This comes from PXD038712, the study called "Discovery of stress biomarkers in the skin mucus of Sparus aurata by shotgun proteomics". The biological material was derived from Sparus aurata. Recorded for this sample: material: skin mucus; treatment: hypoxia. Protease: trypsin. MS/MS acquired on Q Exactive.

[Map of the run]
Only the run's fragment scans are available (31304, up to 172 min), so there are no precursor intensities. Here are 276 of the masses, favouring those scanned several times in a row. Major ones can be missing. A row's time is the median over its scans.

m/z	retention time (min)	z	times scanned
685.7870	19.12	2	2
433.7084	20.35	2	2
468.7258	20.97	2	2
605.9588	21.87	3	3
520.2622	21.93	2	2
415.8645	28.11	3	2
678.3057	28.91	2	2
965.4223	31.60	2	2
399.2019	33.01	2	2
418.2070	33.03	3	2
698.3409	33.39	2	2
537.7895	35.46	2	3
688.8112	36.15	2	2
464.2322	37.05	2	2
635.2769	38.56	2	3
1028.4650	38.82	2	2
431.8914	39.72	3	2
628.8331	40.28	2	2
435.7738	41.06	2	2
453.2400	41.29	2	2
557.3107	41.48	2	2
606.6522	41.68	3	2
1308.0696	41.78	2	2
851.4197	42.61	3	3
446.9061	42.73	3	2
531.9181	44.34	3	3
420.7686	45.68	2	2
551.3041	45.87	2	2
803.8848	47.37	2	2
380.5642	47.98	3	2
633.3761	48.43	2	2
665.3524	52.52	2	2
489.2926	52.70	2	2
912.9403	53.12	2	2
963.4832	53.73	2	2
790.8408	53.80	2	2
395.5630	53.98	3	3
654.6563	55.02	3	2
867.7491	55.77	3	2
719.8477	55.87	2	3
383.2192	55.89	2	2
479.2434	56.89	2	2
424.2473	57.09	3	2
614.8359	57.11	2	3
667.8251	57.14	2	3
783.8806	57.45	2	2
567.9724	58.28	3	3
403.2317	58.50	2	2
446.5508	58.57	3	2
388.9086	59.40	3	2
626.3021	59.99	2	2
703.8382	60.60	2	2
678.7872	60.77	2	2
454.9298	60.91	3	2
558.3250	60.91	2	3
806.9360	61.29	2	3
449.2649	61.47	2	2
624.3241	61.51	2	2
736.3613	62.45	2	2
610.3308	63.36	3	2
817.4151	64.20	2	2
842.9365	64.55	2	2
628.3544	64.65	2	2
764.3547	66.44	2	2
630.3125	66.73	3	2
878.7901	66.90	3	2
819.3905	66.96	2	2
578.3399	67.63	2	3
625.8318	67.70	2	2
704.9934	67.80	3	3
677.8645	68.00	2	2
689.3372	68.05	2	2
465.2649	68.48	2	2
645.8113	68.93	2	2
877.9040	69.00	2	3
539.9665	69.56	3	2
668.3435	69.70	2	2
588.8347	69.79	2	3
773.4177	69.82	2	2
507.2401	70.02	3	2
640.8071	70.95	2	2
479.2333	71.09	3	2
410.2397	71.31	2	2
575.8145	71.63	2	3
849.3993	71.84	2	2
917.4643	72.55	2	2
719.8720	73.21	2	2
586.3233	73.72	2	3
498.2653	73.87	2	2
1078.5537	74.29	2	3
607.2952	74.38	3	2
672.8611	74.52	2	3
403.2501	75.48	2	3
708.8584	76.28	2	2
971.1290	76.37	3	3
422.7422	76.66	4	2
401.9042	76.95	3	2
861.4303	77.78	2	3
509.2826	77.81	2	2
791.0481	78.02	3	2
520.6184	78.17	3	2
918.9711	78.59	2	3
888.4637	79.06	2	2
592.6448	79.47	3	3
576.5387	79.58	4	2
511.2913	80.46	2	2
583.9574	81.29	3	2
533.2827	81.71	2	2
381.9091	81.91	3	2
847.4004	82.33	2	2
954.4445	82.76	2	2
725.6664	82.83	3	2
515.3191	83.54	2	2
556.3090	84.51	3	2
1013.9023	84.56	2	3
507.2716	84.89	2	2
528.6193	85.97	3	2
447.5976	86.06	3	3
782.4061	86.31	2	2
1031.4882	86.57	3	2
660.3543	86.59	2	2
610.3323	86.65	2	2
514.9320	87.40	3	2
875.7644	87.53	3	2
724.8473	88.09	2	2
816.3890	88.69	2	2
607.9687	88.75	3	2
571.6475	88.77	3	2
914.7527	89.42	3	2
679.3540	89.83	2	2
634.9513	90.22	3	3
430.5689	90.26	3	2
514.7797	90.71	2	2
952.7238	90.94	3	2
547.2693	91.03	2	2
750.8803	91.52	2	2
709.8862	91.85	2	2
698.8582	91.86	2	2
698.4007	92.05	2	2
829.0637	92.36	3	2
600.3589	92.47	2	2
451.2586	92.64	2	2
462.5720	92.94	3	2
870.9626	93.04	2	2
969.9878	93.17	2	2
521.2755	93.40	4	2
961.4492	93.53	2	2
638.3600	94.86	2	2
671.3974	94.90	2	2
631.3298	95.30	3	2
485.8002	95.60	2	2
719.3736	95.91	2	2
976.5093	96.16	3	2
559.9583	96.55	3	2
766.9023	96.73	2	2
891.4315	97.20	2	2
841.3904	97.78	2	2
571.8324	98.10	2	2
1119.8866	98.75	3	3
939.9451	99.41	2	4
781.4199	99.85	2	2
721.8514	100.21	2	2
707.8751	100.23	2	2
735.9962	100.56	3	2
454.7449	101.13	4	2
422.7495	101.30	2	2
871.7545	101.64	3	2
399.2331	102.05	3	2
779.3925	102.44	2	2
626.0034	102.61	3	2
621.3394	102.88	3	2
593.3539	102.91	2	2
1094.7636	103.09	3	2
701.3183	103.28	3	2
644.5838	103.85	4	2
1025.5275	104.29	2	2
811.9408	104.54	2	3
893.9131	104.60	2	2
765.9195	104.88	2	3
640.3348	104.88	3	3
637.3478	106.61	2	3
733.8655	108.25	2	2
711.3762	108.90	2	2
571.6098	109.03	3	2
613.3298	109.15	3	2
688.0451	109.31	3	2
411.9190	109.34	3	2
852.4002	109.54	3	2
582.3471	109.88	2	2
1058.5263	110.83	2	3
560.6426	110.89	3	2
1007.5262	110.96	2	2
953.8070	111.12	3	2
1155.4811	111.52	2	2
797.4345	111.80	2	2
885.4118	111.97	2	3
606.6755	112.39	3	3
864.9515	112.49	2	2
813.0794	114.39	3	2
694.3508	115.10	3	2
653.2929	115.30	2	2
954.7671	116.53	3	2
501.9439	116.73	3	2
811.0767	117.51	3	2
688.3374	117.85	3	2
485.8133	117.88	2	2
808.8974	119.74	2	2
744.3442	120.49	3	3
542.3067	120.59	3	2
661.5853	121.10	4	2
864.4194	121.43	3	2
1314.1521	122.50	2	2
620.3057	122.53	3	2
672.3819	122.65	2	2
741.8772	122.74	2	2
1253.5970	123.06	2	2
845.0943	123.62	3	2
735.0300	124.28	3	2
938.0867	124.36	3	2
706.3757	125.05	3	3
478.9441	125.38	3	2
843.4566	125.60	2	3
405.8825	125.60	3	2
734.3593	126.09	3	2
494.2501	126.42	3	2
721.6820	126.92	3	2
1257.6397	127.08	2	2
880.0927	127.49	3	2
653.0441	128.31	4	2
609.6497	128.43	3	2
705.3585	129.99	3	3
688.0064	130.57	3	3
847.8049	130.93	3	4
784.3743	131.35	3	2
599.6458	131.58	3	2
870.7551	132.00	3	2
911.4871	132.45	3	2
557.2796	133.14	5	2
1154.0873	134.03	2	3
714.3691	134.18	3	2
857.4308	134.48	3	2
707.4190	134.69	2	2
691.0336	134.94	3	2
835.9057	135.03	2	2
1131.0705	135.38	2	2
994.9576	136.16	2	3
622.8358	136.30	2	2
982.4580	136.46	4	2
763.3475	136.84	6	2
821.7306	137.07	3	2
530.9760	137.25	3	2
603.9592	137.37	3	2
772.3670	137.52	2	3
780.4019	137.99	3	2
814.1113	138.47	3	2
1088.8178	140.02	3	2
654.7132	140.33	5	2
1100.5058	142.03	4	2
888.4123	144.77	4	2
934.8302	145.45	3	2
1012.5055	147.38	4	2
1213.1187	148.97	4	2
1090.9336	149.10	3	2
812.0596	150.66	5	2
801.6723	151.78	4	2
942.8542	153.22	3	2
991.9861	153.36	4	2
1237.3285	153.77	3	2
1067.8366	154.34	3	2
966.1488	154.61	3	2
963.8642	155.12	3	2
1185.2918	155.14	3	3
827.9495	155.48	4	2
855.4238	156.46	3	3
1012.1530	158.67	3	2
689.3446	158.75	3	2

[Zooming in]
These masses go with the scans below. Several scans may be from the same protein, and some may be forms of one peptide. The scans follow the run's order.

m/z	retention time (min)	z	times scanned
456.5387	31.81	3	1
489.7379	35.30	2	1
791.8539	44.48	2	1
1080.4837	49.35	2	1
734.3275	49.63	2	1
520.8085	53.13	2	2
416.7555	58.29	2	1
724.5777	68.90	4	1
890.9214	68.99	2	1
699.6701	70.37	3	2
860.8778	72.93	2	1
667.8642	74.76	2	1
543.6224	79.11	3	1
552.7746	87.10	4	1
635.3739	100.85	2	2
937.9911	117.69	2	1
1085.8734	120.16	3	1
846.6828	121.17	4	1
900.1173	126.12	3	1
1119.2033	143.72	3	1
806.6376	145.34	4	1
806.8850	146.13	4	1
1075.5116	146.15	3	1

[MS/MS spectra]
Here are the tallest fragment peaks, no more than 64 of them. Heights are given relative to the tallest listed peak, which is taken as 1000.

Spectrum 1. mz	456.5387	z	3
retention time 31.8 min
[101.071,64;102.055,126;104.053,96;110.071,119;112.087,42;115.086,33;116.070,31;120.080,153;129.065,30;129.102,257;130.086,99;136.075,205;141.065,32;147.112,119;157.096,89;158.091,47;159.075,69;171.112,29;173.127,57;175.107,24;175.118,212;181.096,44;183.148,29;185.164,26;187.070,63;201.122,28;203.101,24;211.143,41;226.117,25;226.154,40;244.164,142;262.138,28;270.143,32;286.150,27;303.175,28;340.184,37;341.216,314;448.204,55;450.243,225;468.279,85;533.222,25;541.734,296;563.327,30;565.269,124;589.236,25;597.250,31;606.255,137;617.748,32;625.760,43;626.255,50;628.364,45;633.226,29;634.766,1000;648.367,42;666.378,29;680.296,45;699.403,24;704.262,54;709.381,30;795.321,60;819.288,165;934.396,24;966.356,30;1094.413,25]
Explained peaks: y1 (175.118); y2 (303.175); y3 (450.243); y4 (565.269); y5 (680.296); y6 (795.321); y8++ (541.734); y9++ (606.255); y10++ (634.766); b2 (157.096); b10++ (597.250); y1-NH3 (158.091); y2-NH3 (286.150); y7-NH3 (934.396); y10-H2O++ (625.760); y10-NH3++ (626.255); a2 (129.102); internal GE-CO (159.075); internal GE (187.070); Imm-Q (101.071); Imm-E (102.055); Imm-M (104.053); Imm-R-NH3 (112.087); Imm-F (120.080)
Ranked matches:
#1 VGEMRDDDFQR [99%]
Source protein: Dual specificity mitogen-activated protein kinase kinase 2 (map2k2b, A0A671X2R8)
Likely also present: KPLEPTASSLPPK, 3+, precursor 455.60. Ions: y1 (147.112); b2 (226.154); y2 (244.164); y3 (341.216); b4 (468.279); y6 (628.364); b6 (666.378); y7 (699.403)

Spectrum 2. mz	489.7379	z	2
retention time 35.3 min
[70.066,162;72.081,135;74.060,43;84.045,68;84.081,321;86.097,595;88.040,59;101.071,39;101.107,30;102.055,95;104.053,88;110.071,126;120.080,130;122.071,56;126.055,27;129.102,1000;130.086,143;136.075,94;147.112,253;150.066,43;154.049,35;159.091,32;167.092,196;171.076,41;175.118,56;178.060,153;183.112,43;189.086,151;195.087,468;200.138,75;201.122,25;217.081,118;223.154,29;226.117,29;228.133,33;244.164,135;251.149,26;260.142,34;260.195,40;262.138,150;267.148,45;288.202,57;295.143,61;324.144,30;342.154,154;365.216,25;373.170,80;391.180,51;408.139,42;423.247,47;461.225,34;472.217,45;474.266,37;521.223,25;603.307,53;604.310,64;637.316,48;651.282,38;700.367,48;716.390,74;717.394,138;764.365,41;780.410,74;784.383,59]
Explained peaks: y1 (147.112); y2 (262.138); y3 (391.180); y5 (637.316); y6 (784.383); y7++ (461.225); b2 (195.087); b3 (342.154); y1-H2O (129.102); y1-NH3 (130.086); y3-H2O (373.170); b3-H2O (324.144); a2 (167.092); Imm-V (72.081); Imm-E-H2O (84.045); Imm-K-NH3 (84.081); Imm-D (88.040); Imm-K (101.107); Imm-E (102.055); Imm-H (110.071); Imm-F (120.080)
Ranked matches:
#1 GHFFVEDK [99%]
Source protein: PDZ and LIM domain 1 (elfin) (PDLIM1, A0A671XU00)

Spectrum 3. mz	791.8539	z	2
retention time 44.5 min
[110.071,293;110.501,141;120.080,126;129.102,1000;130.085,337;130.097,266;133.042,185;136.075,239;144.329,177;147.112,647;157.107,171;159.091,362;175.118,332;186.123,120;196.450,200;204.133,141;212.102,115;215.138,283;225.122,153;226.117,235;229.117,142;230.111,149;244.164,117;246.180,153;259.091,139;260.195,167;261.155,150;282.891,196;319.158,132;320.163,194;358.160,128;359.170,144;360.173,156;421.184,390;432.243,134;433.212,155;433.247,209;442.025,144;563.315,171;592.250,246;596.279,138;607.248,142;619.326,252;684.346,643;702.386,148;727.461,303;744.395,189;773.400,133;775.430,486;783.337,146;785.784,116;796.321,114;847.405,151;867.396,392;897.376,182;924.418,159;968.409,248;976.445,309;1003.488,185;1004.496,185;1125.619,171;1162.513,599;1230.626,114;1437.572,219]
Explained peaks: y1 (147.112); y2 (261.155); y3 (421.184); y5 (607.248); b6 (684.346); b7 (847.405); b8 (976.445); b10 (1162.513); y1-H2O (129.102); y1-NH3 (130.085); parent-NH3++ (783.337); Imm-C(cam) (133.042); Imm-Y (136.075)
Ranked matches:
#1 RPAMLDYEADC[Carbamidomethyl]NK [99%]
Source protein: Ubiquitin carboxyl-terminal hydrolase 7 (USP7, A0A671XKD7)

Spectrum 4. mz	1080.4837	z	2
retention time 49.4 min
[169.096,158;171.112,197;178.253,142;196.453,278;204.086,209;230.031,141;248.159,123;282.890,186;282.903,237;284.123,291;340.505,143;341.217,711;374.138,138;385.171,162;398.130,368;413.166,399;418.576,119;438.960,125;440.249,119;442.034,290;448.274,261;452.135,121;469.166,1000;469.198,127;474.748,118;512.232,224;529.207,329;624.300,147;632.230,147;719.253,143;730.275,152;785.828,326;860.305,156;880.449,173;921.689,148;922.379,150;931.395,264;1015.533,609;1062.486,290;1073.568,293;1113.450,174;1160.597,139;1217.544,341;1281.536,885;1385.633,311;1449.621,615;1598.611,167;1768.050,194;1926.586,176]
Explained peaks: y4 (529.207); y7 (860.305); y10 (1113.450); y12 (1281.536); y14 (1449.621); y18++ (931.395); b2 (171.112); y12-CH4SO (1217.544); y14-CH4SO (1385.633); y18-H2O++ (922.379); internal PAD (284.123); internal EPM[Oxidation] (374.138); internal PADE (413.166)
Ranked matches:
#1 VAQPADEPAPAGPVSDEPM[Oxidation]EH [90%]
Source protein: Proteasome subunit alpha type (PSMA1, A0A671YN64)

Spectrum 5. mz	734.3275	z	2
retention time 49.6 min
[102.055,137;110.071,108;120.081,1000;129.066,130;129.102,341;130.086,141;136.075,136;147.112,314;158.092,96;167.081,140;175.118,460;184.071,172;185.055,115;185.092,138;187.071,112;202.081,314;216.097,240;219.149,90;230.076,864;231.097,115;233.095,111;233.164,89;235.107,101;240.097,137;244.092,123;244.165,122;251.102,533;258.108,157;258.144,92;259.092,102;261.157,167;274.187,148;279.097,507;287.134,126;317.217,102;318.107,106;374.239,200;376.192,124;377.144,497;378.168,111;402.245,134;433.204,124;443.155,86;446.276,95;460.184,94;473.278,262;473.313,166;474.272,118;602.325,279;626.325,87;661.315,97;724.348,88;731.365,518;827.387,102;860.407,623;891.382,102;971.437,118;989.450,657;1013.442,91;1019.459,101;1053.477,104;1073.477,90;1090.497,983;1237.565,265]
Explained peaks: y1 (175.118); y2 (274.187); y3 (402.245); y4 (473.278); y5 (602.325); y6 (731.365); y7 (860.407); y8 (989.450); y9 (1090.497); y10 (1237.565); b2 (230.076); b3 (377.144); y1-NH3 (158.092); y8-H2O (971.437); y9-NH3 (1073.477); b4-H2O (460.184); a2 (202.081); internal TE (231.097); internal EE (259.092); Imm-E (102.055); Imm-F (120.081)
Ranked matches:
#1 NDFTEEEEAQVR at M+1 [90%]
Likely also present: DYVATEQLDGDNK, 2+, precursor 734.33. Ions: y1 (147.112); y2 (261.157); b2 (279.097); b3 (378.168); y4 (433.204); y6 (661.315); y9 (1019.459)

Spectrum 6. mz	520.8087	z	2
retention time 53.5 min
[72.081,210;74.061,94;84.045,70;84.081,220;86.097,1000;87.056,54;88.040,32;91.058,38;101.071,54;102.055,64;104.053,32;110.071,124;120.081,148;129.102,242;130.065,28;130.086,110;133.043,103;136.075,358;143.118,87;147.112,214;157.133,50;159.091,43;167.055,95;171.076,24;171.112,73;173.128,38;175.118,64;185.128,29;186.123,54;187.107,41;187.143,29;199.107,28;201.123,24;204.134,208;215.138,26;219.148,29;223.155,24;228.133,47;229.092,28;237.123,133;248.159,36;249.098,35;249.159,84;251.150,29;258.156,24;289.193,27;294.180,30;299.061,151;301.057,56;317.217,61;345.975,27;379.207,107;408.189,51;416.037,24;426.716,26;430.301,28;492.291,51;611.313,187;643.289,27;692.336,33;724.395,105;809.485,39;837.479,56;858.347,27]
Explained peaks: y1 (147.112); y2 (204.134); y3 (317.217); y4 (430.301); b5 (611.313); b6 (724.395); b7 (837.479); y1-H2O (129.102); y1-NH3 (130.086); y2-H2O (186.123); y2-NH3 (187.107); a7 (809.485); Imm-E-H2O (84.045); Imm-K-NH3 (84.081); Imm-L/I (86.097); Imm-D (88.040); Imm-E (102.055)
Ranked matches:
#1 RIPEDILGK [99%]
Source protein: Dual specificity mitogen-activated protein kinase kinase 2 (map2k2b, A0A671X2R8)
Likely also present: IQHILC[Carbamidomethyl]TGNLC[Carbamidomethyl]TK, 3+, precursor 519.93. Ions: y2 (248.159); b3 (379.207); y3 (408.189); b4 (492.291); y6 (692.336)

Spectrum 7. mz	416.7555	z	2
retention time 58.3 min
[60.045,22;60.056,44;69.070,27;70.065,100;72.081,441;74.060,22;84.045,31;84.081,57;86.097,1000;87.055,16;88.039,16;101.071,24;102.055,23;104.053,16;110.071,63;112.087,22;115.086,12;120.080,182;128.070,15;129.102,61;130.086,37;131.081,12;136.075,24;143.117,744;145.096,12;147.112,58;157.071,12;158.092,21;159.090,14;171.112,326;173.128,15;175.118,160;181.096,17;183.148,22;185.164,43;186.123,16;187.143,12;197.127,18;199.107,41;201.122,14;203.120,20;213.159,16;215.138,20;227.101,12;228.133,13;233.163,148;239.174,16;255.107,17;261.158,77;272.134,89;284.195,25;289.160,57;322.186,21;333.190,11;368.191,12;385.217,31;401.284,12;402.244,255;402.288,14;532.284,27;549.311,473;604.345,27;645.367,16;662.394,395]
Explained peaks: y1 (175.118); y3 (402.244); y4 (549.311); y5 (662.394); b2 (171.112); b3 (284.195); y1-NH3 (158.092); y3-NH3 (385.217); y4-NH3 (532.284); y5-NH3 (645.367); a2 (143.117); internal VL-CO (185.164); internal VL (213.159); internal NL (228.133); internal LF-CO (233.163); internal LF (261.158); Imm-V (72.081); Imm-L/I (86.097); Imm-N (87.055); Imm-R-NH3 (112.087); Imm-F (120.080)
Ranked matches:
#1 AVLFNLR [60%]
#2 GIFLLNR [20%]
#3 AVLFLNR [5%]
Source protein: AarF domain containing kinase 2 (ADCK2, A0A671YVH0), if the peptide is right

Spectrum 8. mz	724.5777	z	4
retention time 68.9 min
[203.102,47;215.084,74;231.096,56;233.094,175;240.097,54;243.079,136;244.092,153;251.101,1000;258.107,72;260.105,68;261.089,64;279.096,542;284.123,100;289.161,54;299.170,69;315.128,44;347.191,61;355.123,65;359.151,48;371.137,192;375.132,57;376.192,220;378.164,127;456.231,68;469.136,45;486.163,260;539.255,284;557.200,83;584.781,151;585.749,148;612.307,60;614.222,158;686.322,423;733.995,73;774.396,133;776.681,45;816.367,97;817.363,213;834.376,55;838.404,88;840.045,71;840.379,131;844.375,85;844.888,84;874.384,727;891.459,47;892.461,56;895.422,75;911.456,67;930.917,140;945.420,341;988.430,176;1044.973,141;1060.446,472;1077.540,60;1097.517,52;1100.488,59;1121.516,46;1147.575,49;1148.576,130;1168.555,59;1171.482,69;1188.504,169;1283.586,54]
Explained peaks: y3 (347.191); y7 (774.396); y8 (911.456); y8++ (456.231); y10 (1097.517); y11 (1168.555); y11++ (584.781); y12 (1283.586); y15++ (844.888); y17++ (930.917); y18++ (988.430); y19++ (1044.973); y22+++ (816.367); y23+++ (840.045); b2 (279.096); b3 (378.164); y20-NH3++ (1100.488); b2-H2O (261.089); a2 (251.101); internal AGE-H2O (240.097); internal DAG (244.092); internal AGE (258.107); internal GLQ (299.170); y23+++ M+1 (840.379)
Ranked matches:
#1 DYVATEQLDGDNKYDAGEHGLQEAEK [99%]
Source protein: Ubiquitin carboxyl-terminal hydrolase 7 (USP7, A0A671XKD7)

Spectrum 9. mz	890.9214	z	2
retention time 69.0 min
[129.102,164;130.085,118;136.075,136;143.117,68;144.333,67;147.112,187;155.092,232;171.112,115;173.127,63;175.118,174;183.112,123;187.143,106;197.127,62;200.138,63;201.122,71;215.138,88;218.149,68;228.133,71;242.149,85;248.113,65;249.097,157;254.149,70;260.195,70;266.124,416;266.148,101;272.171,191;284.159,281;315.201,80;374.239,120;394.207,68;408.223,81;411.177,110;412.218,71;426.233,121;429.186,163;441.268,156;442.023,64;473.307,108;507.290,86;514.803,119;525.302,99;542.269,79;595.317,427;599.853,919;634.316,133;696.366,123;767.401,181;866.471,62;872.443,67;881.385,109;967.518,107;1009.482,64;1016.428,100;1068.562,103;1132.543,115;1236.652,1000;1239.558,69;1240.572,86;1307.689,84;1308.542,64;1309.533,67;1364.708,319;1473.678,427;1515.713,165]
Explained peaks: y1 (147.112); y2 (260.195); y3 (374.239); y4 (473.307); y8 (1009.482); y10 (1239.558); y12 (1515.713); b2 (266.124); b3 (429.186); b4 (542.269); b8 (1016.428); b10 (1308.542); y1-H2O (129.102); y1-NH3 (130.085); b2-H2O (248.113); b2-NH3 (249.097); b3-H2O (411.177); Imm-Y (136.075)
Ranked matches:
#1 HQYITEDEYEVNLK [99%]
Source protein: Ubiquitin carboxyl-terminal hydrolase 7 (USP7, A0A671XKD7)

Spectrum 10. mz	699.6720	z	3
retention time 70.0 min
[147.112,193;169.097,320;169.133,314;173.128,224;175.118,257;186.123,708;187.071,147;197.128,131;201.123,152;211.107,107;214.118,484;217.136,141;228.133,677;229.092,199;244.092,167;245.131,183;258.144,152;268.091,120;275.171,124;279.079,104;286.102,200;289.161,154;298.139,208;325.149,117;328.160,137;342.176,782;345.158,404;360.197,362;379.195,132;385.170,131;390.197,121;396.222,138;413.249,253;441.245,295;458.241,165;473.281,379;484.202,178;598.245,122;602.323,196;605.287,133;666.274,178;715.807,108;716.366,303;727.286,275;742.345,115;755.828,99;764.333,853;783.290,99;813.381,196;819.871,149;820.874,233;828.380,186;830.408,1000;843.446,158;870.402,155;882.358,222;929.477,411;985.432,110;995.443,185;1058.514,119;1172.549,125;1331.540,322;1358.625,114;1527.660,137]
Explained peaks: none made
Ranked matches: unassigned
Seems to contain ions of: NVMLLPVGSSDDGAHSQNEK, 3+, precursor 700.00. Ions: y1 (147.112); b2 (214.118); b3 (345.158); y3 (390.197); b4 (458.241); y5 (605.287); y6 (742.345); y7 (813.381); y8 (870.402); y9 (985.432); y13 (1331.540); y15 (1527.660)

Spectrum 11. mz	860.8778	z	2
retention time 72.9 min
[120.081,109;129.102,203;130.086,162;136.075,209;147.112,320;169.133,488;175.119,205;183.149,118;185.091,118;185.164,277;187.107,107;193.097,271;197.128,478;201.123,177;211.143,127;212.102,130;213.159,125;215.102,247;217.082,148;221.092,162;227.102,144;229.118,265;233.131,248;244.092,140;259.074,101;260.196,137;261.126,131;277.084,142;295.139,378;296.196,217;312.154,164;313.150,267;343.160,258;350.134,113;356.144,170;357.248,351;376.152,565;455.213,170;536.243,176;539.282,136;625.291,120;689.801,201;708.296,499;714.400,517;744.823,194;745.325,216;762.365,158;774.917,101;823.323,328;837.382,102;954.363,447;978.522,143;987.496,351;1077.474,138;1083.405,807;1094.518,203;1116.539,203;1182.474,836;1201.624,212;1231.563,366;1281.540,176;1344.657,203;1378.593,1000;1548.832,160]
Explained peaks: y1 (175.119); y4 (536.243); y6 (708.296); y7 (823.323); y8 (954.363); y9 (1083.405); y10 (1182.474); y11 (1281.540); y12 (1378.593); y12++ (689.801); b2 (215.102); b3 (343.160); b5 (539.282); y13-H2O++ (744.823); a2 (187.107); internal PVV (296.196); y13-H2O++ M+1 (745.325)
Ranked matches:
#1 VDQPVVEMDGDEMTR [99%]
Source protein: a variant or close relative of Isocitrate dehydrogenase [NADP] (IDH2, A0A671XGY4)
Likely also present: VEM[Oxidation]IDEGSEPEEVIK, 2+, precursor 860.41. Ions: y1 (147.112); b2 (229.118); y2 (260.196); b3 (376.152); y6 (714.400); y9 (987.496); y10 (1116.539); y11 (1231.563); y12 (1344.657)

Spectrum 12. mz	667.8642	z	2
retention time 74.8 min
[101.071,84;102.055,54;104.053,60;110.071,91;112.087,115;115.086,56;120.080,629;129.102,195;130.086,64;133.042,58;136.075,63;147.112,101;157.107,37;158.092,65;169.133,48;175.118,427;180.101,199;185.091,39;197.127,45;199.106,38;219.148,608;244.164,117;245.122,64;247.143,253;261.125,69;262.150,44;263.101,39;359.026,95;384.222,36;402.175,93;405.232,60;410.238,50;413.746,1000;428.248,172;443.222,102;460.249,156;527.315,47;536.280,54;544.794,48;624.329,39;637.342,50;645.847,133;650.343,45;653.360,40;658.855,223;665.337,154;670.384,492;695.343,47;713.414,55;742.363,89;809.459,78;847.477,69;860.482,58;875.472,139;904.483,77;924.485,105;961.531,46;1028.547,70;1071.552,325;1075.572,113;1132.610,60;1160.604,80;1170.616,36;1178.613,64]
Explained peaks: y1 (175.118); y2 (262.150); y4 (460.249); y6 (670.384); y7++ (413.746); y9++ (544.794); b2 (247.143); b5 (665.337); b7 (875.472); b10 (1160.604); y1-H2O (157.107); y1-NH3 (158.092); y2-NH3 (245.122); y4-NH3 (443.222); y6-NH3 (653.360); y7-NH3 (809.459); y7-NH3++ (405.232); y8-NH3 (924.485); y9-NH3 (1071.552); y9-NH3++ (536.280); y10-NH3 (1170.616); a2 (219.148); a5 (637.342); a7 (847.477); a10 (1132.610); parent-H2O++ (658.855); internal PT (199.106); internal FD (263.101); Imm-R-NH3 (112.087); Imm-F (120.080)
Ranked matches:
#1 FVFDRPLPTSR [99%]
Source protein: Proteasome subunit alpha type (PSMA1, A0A671YN64)
Likely also present: IM[Oxidation]NTFSVVPSPK, 2+, precursor 668.35. Ions: y1 (147.112); y2 (244.164); b2 (261.125); y4 (428.248); y5 (527.315); y7 (713.414); y8 (860.482); y9 (961.531); y10 (1075.572)

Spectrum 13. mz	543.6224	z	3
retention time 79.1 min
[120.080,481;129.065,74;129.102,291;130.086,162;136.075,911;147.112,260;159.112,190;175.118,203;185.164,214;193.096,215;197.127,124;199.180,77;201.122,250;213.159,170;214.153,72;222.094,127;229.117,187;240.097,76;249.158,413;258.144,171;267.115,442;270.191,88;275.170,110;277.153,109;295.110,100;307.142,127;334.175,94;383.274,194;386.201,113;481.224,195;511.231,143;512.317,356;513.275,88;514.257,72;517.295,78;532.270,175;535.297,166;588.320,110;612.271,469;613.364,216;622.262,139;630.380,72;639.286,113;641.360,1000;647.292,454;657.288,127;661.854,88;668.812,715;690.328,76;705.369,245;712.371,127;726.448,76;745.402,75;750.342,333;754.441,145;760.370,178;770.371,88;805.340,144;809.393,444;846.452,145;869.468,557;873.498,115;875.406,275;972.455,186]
Explained peaks: y1 (147.112); y2 (275.170); y4 (532.270); y5 (647.292); y7 (875.406); b2 (270.191); b3 (383.274); b4 (512.317); b5 (641.360); b6 (754.441); b7 (869.468); y1-H2O (129.102); y1-NH3 (130.086); y2-NH3 (258.144); y3-NH3 (386.201); y4-H2O (514.257); a5 (613.364); a6 (726.448)
Ranked matches:
#1 RILEELDLDEQQK [99%]
Source protein: Dual specificity mitogen-activated protein kinase kinase 2 (map2k2b, A0A671X2R8)

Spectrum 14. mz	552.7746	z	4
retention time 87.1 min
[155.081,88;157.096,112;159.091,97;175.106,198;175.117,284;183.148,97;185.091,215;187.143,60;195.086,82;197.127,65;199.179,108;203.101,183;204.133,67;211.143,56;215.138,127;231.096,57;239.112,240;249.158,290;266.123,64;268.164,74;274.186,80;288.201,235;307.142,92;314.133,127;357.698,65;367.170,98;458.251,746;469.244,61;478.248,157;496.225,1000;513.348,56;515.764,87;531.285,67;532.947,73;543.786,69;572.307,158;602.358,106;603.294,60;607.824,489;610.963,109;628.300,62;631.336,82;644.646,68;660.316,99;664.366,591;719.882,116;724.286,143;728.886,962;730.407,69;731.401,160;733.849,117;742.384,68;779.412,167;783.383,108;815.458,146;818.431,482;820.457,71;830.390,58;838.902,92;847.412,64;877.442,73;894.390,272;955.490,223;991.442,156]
Explained peaks: y1 (175.117); y2 (274.186); y5 (602.358); y6 (731.401); y7 (818.431); y8 (955.490); y8++ (478.248); y10++ (603.294); y11++ (660.316); y12++ (733.849); y13++ (783.383); y14++ (847.412); y15+++ (610.963); y16+++ (644.646); b6 (742.384); y8-H2O++ (469.244); y14-NH3++ (838.902); a2 (249.158); internal THQ (367.170)
Ranked matches:
#1 YLTHQVFNSYHSETNIVR [99%]
Source protein: Glycine cleavage system P protein (GLDC, A0A671UM37)

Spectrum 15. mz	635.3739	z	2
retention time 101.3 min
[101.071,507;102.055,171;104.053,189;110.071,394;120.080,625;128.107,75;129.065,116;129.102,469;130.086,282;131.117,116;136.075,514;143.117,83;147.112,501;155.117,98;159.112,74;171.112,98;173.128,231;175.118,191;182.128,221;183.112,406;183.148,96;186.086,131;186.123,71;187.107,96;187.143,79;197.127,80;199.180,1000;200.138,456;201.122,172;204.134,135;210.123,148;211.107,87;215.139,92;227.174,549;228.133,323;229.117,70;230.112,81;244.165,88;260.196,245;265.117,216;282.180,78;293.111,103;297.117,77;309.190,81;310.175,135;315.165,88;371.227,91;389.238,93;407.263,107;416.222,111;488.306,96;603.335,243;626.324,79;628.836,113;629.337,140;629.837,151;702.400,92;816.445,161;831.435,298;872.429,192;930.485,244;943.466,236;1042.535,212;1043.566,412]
Explained peaks: y1 (147.112); y2 (260.196); y3 (389.238); y4 (488.306); y5 (603.335); y6 (702.400); y7 (816.445); y8 (930.485); y9 (1043.566); b2 (227.174); y1-H2O (129.102); y1-NH3 (130.086); y3-H2O (371.227); a2 (199.180); Imm-E (102.055)
Ranked matches:
#1 LILNNVDVELK [99%]
Source protein: Isocitrate dehydrogenase [NADP] (IDH2, A0A671XGY4)
Likely also present: QVVAGMNYFIK, 2+, precursor 635.34. Ions: b2 (228.133); y3 (407.263); y7 (872.429); y8 (943.466); y9 (1042.535)

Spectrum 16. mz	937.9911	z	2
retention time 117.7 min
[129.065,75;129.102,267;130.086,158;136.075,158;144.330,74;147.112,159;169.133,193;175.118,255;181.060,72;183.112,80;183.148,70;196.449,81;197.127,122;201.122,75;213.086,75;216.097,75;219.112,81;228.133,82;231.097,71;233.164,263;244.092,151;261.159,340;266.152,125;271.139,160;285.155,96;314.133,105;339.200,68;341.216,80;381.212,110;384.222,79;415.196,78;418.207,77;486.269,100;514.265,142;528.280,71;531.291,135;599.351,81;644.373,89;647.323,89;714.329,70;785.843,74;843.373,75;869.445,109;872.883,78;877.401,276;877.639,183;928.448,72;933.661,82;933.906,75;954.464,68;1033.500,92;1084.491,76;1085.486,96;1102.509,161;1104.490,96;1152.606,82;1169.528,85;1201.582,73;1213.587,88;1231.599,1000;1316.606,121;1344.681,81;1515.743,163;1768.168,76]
Explained peaks: y1 (147.112); y5 (647.323); y9 (1033.500); y11 (1231.599); y12 (1344.681); y14 (1515.743); b2 (261.159); b5 (531.291); b6 (644.373); y1-H2O (129.102); y1-NH3 (130.086); y11-H2O (1213.587); b5-NH3 (514.265); a2 (233.164); internal VGN (271.139); internal GNL (285.155); internal VGNL (384.222); internal FVGN (418.207)
Ranked matches:
#1 LFVGNLPTGVTEEELEK [99%]
Source protein: RRM domain-containing protein (A0A671VM06)

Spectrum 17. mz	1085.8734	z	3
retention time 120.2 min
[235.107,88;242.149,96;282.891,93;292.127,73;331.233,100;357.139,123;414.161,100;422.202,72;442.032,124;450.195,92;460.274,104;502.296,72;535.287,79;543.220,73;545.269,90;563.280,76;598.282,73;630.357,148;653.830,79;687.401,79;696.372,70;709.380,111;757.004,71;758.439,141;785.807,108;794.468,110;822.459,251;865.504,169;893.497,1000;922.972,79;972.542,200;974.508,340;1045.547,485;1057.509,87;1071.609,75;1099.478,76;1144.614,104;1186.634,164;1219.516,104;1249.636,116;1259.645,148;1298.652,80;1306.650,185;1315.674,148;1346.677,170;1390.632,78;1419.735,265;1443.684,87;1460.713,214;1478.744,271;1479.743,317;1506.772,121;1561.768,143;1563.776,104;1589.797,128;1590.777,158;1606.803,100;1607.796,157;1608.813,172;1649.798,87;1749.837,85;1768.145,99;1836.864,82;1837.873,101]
Explained peaks: y3 (331.233); y4 (460.274); y6 (687.401); y7 (758.439); y9 (974.508); y10 (1045.547); y11 (1144.614); y12 (1259.645); y13 (1346.677); y14 (1460.713); y15 (1561.768); y17 (1749.837); y18 (1836.864); b6 (709.380); b7 (822.459); b8 (893.497); b12 (1249.636); b13 (1306.650); b13++ (653.830); b14 (1419.735); b15 (1506.772); b16 (1607.796); y14-NH3 (1443.684); b9-H2O (972.542); b16-H2O (1589.797); b16-NH3 (1590.777); a7 (794.468); a8 (865.504); internal PSGD (357.139); internal PSGDG (414.161); b16 M+1 (1608.813); y18 M+1 (1837.873)
Ranked matches:
#1 RPMPLNIAPSGDGLSTSTNSDVASEANLEALK [99%]
Source protein: Dual specificity mitogen-activated protein kinase kinase 2 (map2k2b, A0A671X2R8)
Likely also present: YAGSALQYEDVGTAIQNLQK, 2+, precursor 1085.05. Ions: b2 (235.107); b3 (292.127); b5 (450.195); y4 (502.296); b6 (563.280); y5 (630.357); y10 (1071.609); y11 (1186.634); y12 (1315.674); y13 (1478.744); y14 (1606.803)

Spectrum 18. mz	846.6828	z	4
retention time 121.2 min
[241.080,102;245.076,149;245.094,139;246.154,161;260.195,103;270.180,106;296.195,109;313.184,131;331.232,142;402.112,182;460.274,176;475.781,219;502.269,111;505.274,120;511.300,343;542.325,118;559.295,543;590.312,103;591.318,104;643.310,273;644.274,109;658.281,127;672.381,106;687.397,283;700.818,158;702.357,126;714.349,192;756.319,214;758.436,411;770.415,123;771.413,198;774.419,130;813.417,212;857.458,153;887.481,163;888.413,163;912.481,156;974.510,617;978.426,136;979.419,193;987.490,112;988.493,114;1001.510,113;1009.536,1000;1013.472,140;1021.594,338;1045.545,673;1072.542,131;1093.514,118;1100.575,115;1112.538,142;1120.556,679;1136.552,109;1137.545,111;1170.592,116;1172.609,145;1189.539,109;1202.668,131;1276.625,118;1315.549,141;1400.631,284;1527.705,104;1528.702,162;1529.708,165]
Against scan 17, the neutral mass is about 128.10 Da heavier. Recurring here: that scan's y3, y4, y6, y7, y9 and y10. Moved by the same mass: that scan's b8 to 1021.594 (b9 here).
Explained peaks: y2 (260.195); y3 (331.232); y4 (460.274); y6 (687.397); y7 (758.436); y8 (887.481); y9 (974.510); y10 (1045.545); b8++ (475.781); b9 (1021.594); b9++ (511.300); b15++ (774.419); b22++ (1120.556)
Ranked matches:
#1 KRPMPLNIAPSGDGLSTSTNSDVASEANLEALK [90%]
Source protein: Dual specificity mitogen-activated protein kinase kinase 2 (map2k2b, A0A671X2R8)
Likely also present: KIVGIGYNC[Carbamidomethyl]MPNGC[Carbamidomethyl]DGQLPWTR, 3+, precursor 846.06. Ions: y4 (559.295); y5 (672.381); y7 (857.458); b10 (1136.552); y10 (1189.539); y12 (1400.631)

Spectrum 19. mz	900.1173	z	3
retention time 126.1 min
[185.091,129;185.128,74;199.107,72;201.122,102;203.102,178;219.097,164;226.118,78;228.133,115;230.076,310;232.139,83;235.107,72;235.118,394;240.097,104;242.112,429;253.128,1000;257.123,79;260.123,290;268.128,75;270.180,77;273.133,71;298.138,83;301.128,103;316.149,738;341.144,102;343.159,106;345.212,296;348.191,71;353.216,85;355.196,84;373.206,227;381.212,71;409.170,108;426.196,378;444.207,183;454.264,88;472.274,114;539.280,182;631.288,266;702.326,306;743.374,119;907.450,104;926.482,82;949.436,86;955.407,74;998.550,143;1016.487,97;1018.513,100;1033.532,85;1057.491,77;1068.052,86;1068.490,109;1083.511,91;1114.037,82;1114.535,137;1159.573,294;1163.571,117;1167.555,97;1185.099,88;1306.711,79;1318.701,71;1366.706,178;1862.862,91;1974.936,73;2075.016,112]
Explained peaks: none made
Ranked matches: no confident match

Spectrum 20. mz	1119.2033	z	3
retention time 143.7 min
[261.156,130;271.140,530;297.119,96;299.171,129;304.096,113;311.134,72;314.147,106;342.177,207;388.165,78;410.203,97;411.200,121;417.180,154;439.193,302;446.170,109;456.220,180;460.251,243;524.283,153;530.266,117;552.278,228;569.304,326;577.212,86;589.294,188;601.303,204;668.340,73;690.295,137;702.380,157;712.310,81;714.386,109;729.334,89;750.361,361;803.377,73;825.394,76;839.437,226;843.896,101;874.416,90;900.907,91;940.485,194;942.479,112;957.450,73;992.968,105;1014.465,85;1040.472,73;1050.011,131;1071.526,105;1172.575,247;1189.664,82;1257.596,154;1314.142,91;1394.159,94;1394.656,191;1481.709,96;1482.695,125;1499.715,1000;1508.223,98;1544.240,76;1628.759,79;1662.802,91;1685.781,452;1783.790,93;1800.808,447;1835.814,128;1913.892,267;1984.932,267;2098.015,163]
Explained peaks: y2 (261.156); y4 (460.251); y5 (589.294); y6 (702.380); y7 (839.437); y8 (940.485); y9 (1071.526); y10 (1172.575); y13 (1499.715); y13++ (750.361); y14 (1628.759); y15 (1685.781); y16 (1800.808); y16++ (900.907); y17 (1913.892); y17++ (957.450); y18 (1984.932); y18++ (992.968); y19 (2098.015); y23++ (1257.596); y24++ (1314.142); y25++ (1394.159); b3 (271.140); b4 (342.177); b5 (456.220); b6 (569.304); b7 (729.334); b10 (1014.465); y13-H2O (1481.709); y13-NH3 (1482.695); y16-NH3 (1783.790); b5-NH3 (439.193); b6-NH3 (552.278); b7-NH3 (712.310); b8-NH3 (825.394); internal ANL (299.171); internal GDM (304.096); internal QAN (314.147); internal NLC[Carbamidomethyl] (388.165); internal IGDM (417.180); internal C[Carbamidomethyl]IGD (446.170); y25++ M+1 (1394.656)
Ranked matches:
#1 AAQANLC[Carbamidomethyl]IGDMILAIDGEPTETMTHLEAQNK [99%]
Source protein: PDZ and LIM domain 1 (elfin) (PDLIM1, A0A671XU00)

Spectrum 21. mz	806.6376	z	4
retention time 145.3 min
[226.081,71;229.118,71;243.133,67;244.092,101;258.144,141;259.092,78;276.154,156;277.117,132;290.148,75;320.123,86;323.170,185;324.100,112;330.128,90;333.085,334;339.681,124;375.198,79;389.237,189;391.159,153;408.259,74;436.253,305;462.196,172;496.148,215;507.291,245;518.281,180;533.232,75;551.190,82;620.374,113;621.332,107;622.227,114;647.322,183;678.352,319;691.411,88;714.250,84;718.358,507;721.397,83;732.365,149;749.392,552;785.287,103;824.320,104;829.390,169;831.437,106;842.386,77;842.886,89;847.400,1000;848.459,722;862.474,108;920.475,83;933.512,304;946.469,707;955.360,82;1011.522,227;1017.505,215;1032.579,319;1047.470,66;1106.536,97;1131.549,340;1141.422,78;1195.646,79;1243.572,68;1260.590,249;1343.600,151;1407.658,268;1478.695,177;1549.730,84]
Explained peaks: y2 (276.154); y3 (389.237); y4 (518.281); y5 (647.322); y6 (718.358); y7 (847.400); y8 (946.469); y9 (1017.505); y10 (1131.549); y11 (1260.590); y12 (1407.658); y13 (1478.695); y14 (1549.730); b5 (507.291); b6 (620.374); b7 (691.411); b9 (862.474); b10 (933.512); b11 (1032.579); b12 (1195.646); y2-H2O (258.144); y7-H2O (829.390); y11-NH3 (1243.572); internal EN-H2O (226.081); internal VE (229.118); internal EL (243.133); internal EN (244.092); internal EE (259.092); internal FE (277.117); internal FAA (290.148); internal GDF (320.123); internal PPQ (323.170); internal YC[Carbamidomethyl] (324.100); internal EAE (330.128); internal C[Carbamidomethyl]GD (333.085); internal FEN (391.159); internal LPPQ (436.253); internal AFEN (462.196); internal YC[Carbamidomethyl]GD (496.148); internal PPQIAN (621.332)
Ranked matches:
#1 ALPPQIANGAVYC[Carbamidomethyl]GDFAAFENAVEAEELEK [99%]
Source protein: SH3 domain-binding glutamic acid-rich-like protein 3 (zgc:153284, A0A671VR41)

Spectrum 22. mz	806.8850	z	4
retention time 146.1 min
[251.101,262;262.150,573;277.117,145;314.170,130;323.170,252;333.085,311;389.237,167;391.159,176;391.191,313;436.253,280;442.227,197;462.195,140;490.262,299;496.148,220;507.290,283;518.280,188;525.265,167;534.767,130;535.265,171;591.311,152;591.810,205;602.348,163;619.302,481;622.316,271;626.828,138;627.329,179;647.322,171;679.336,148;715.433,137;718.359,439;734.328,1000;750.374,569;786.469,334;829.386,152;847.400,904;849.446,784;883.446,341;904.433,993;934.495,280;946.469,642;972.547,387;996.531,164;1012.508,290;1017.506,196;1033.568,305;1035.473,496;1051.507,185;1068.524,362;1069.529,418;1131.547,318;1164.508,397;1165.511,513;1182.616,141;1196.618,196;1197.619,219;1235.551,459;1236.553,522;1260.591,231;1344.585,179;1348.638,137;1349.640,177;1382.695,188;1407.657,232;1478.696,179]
Relative to scan 21, this peptide measures about 0.99 Da heavier. Recurring here: that scan's y6, y7, y8, y9, y10, y11, y12 and y13. Moved by the same mass: that scan's b10 to 934.495, b11 to 1033.568, b12 to 1196.618.
Explained peaks: y3 (389.237); y4 (518.280); y5 (647.322); y6 (718.359); y7 (847.400); y8 (946.469); y9 (1017.506); y10 (1131.547); y11 (1260.591); y12 (1407.657); y13 (1478.696); b5 (507.290); b10 (934.495); b11 (1033.568); b12 (1196.618); y7-H2O (829.386); b5-NH3 (490.262); internal PPQ (323.170); internal C[Carbamidomethyl]GD (333.085); internal FEN (391.159); internal LPPQ (436.253); internal AFEN (462.195); internal YC[Carbamidomethyl]GD (496.148); internal PQIAN[Deamidated] (525.265); internal PPQIAN[Deamidated] (622.316); b12 M+1 (1197.619)
Ranked matches:
#1 ALPPQIAN[Deamidated]GAVYC[Carbamidomethyl]GDFAAFENAVEAEELEK [90%]
Source protein: SH3 domain-binding glutamic acid-rich-like protein 3 (zgc:153284, A0A671VR41)

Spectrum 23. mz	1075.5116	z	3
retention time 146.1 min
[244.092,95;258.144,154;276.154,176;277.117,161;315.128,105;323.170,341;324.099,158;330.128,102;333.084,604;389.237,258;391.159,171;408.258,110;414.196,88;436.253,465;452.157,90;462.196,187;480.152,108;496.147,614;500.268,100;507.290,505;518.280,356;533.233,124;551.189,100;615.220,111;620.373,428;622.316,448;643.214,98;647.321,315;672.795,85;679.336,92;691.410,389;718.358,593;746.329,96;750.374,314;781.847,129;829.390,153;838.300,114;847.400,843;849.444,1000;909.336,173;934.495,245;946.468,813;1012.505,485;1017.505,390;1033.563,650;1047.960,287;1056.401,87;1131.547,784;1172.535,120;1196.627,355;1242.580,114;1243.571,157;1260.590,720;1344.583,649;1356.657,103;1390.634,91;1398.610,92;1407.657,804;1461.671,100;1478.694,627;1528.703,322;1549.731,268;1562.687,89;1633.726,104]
Same neutral mass as scan 22, at another charge and at about the same time. The peaks in common include scan 22's y6, y7, y8, y9, y10, y11, y12 and y13.
Explained peaks: y2 (276.154); y3 (389.237); y4 (518.280); y5 (647.321); y6 (718.358); y7 (847.400); y8 (946.468); y9 (1017.505); y10 (1131.547); y11 (1260.590); y12 (1407.657); y13 (1478.694); y14 (1549.731); b5 (507.290); b6 (620.373); b7 (691.410); b10 (934.495); b11 (1033.563); b12 (1196.627); b13 (1356.657); b15 (1528.703); y2-H2O (258.144); y4-H2O (500.268); y7-H2O (829.390); y11-H2O (1242.580); y11-NH3 (1243.571); y12-NH3 (1390.634); y13-NH3 (1461.671); internal EN (244.092); internal FE (277.117); internal ENA (315.128); internal PPQ (323.170); internal YC[Carbamidomethyl] (324.099); internal EAE (330.128); internal C[Carbamidomethyl]GD (333.084); internal FEN (391.159); internal ENAV (414.196); internal LPPQ (436.253); internal AFEN (462.196); internal C[Carbamidomethyl]GDF (480.152); internal YC[Carbamidomethyl]GD (496.147); internal PPQIAN[Deamidated] (622.316)
Ranked matches:
#1 ALPPQIAN[Deamidated]GAVYC[Carbamidomethyl]GDFAAFENAVEAEELEK [95%]
Source protein: SH3 domain-binding glutamic acid-rich-like protein 3 (zgc:153284, A0A671VR41)

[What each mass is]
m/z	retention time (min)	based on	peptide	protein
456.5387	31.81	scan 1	VGEMRDDDFQR	map2k2b
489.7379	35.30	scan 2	GHFFVEDK	PDLIM1
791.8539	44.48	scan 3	RPAMLDYEADC[Carbamidomethyl]NK	USP7
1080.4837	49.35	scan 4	VAQPADEPAPAGPVSDEPM[Oxidation]EH	PSMA1
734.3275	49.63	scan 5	NDFTEEEEAQVR at M+1	-
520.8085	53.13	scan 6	RIPEDILGK	map2k2b
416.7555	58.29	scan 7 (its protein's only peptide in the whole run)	AVLFNLR (uncertain)	ADCK2, if the peptide is right (rests on one peptide)
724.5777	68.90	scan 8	DYVATEQLDGDNKYDAGEHGLQEAEK	USP7
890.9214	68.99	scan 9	HQYITEDEYEVNLK	USP7
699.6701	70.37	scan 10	unknown	-
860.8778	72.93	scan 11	VDQPVVEMDGDEMTR	a variant or close relative of IDH2
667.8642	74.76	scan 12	FVFDRPLPTSR	PSMA1
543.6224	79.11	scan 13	RILEELDLDEQQK	map2k2b
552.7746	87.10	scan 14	YLTHQVFNSYHSETNIVR	GLDC
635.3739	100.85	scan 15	LILNNVDVELK	IDH2
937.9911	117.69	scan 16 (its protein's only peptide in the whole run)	LFVGNLPTGVTEEELEK	RRM domain-containing protein (A0A671VM06) (rests on one peptide)
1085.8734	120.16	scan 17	RPMPLNIAPSGDGLSTSTNSDVASEANLEALK	map2k2b
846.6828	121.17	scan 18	KRPMPLNIAPSGDGLSTSTNSDVASEANLEALK	map2k2b
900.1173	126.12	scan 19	unknown	-
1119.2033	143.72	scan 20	AAQANLC[Carbamidomethyl]IGDMILAIDGEPTETMTHLEAQNK	PDLIM1
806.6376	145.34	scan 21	ALPPQIANGAVYC[Carbamidomethyl]GDFAAFENAVEAEELEK	SH3 domain-binding glutamic acid-rich-like protein 3 (A0A671VR41)
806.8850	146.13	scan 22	ALPPQIAN[Deamidated]GAVYC[Carbamidomethyl]GDFAAFENAVEAEELEK	SH3 domain-binding glutamic acid-rich-like protein 3 (A0A671VR41)
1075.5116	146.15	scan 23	ALPPQIAN[Deamidated]GAVYC[Carbamidomethyl]GDFAAFENAVEAEELEK	SH3 domain-binding glutamic acid-rich-like protein 3 (A0A671VR41)

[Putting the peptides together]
- Scans 1, 6, 13, 17 and 18: 5 peptides of Dual specificity mitogen-activated protein kinase kinase 2 (map2k2b, A0A671X2R8). These scans cover residues 5-50, 63-73 and 163-171 of its 399 residues.
- Scans 2 and 20: 2 peptides of PDZ and LIM domain 1 (elfin) (PDLIM1, A0A671XU00). These scans cover residues 38-68 and 290-297 of its 322 residues.
- Scans 3, 8 and 9: 3 peptides of Ubiquitin carboxyl-terminal hydrolase 7 (USP7, A0A671XKD7). These scans cover residues 354-379, 629-641 and 1041-1054 of its 1095 residues.
- Scans 4 and 12: 2 peptides of Proteasome subunit alpha type (PSMA1, A0A671YN64). These scans cover residues 101-111 and 248-268 of its 268 residues.
- Scans 11 and 15: 2 peptides of Isocitrate dehydrogenase [NADP] (IDH2, A0A671XGY4) or of its close relatives.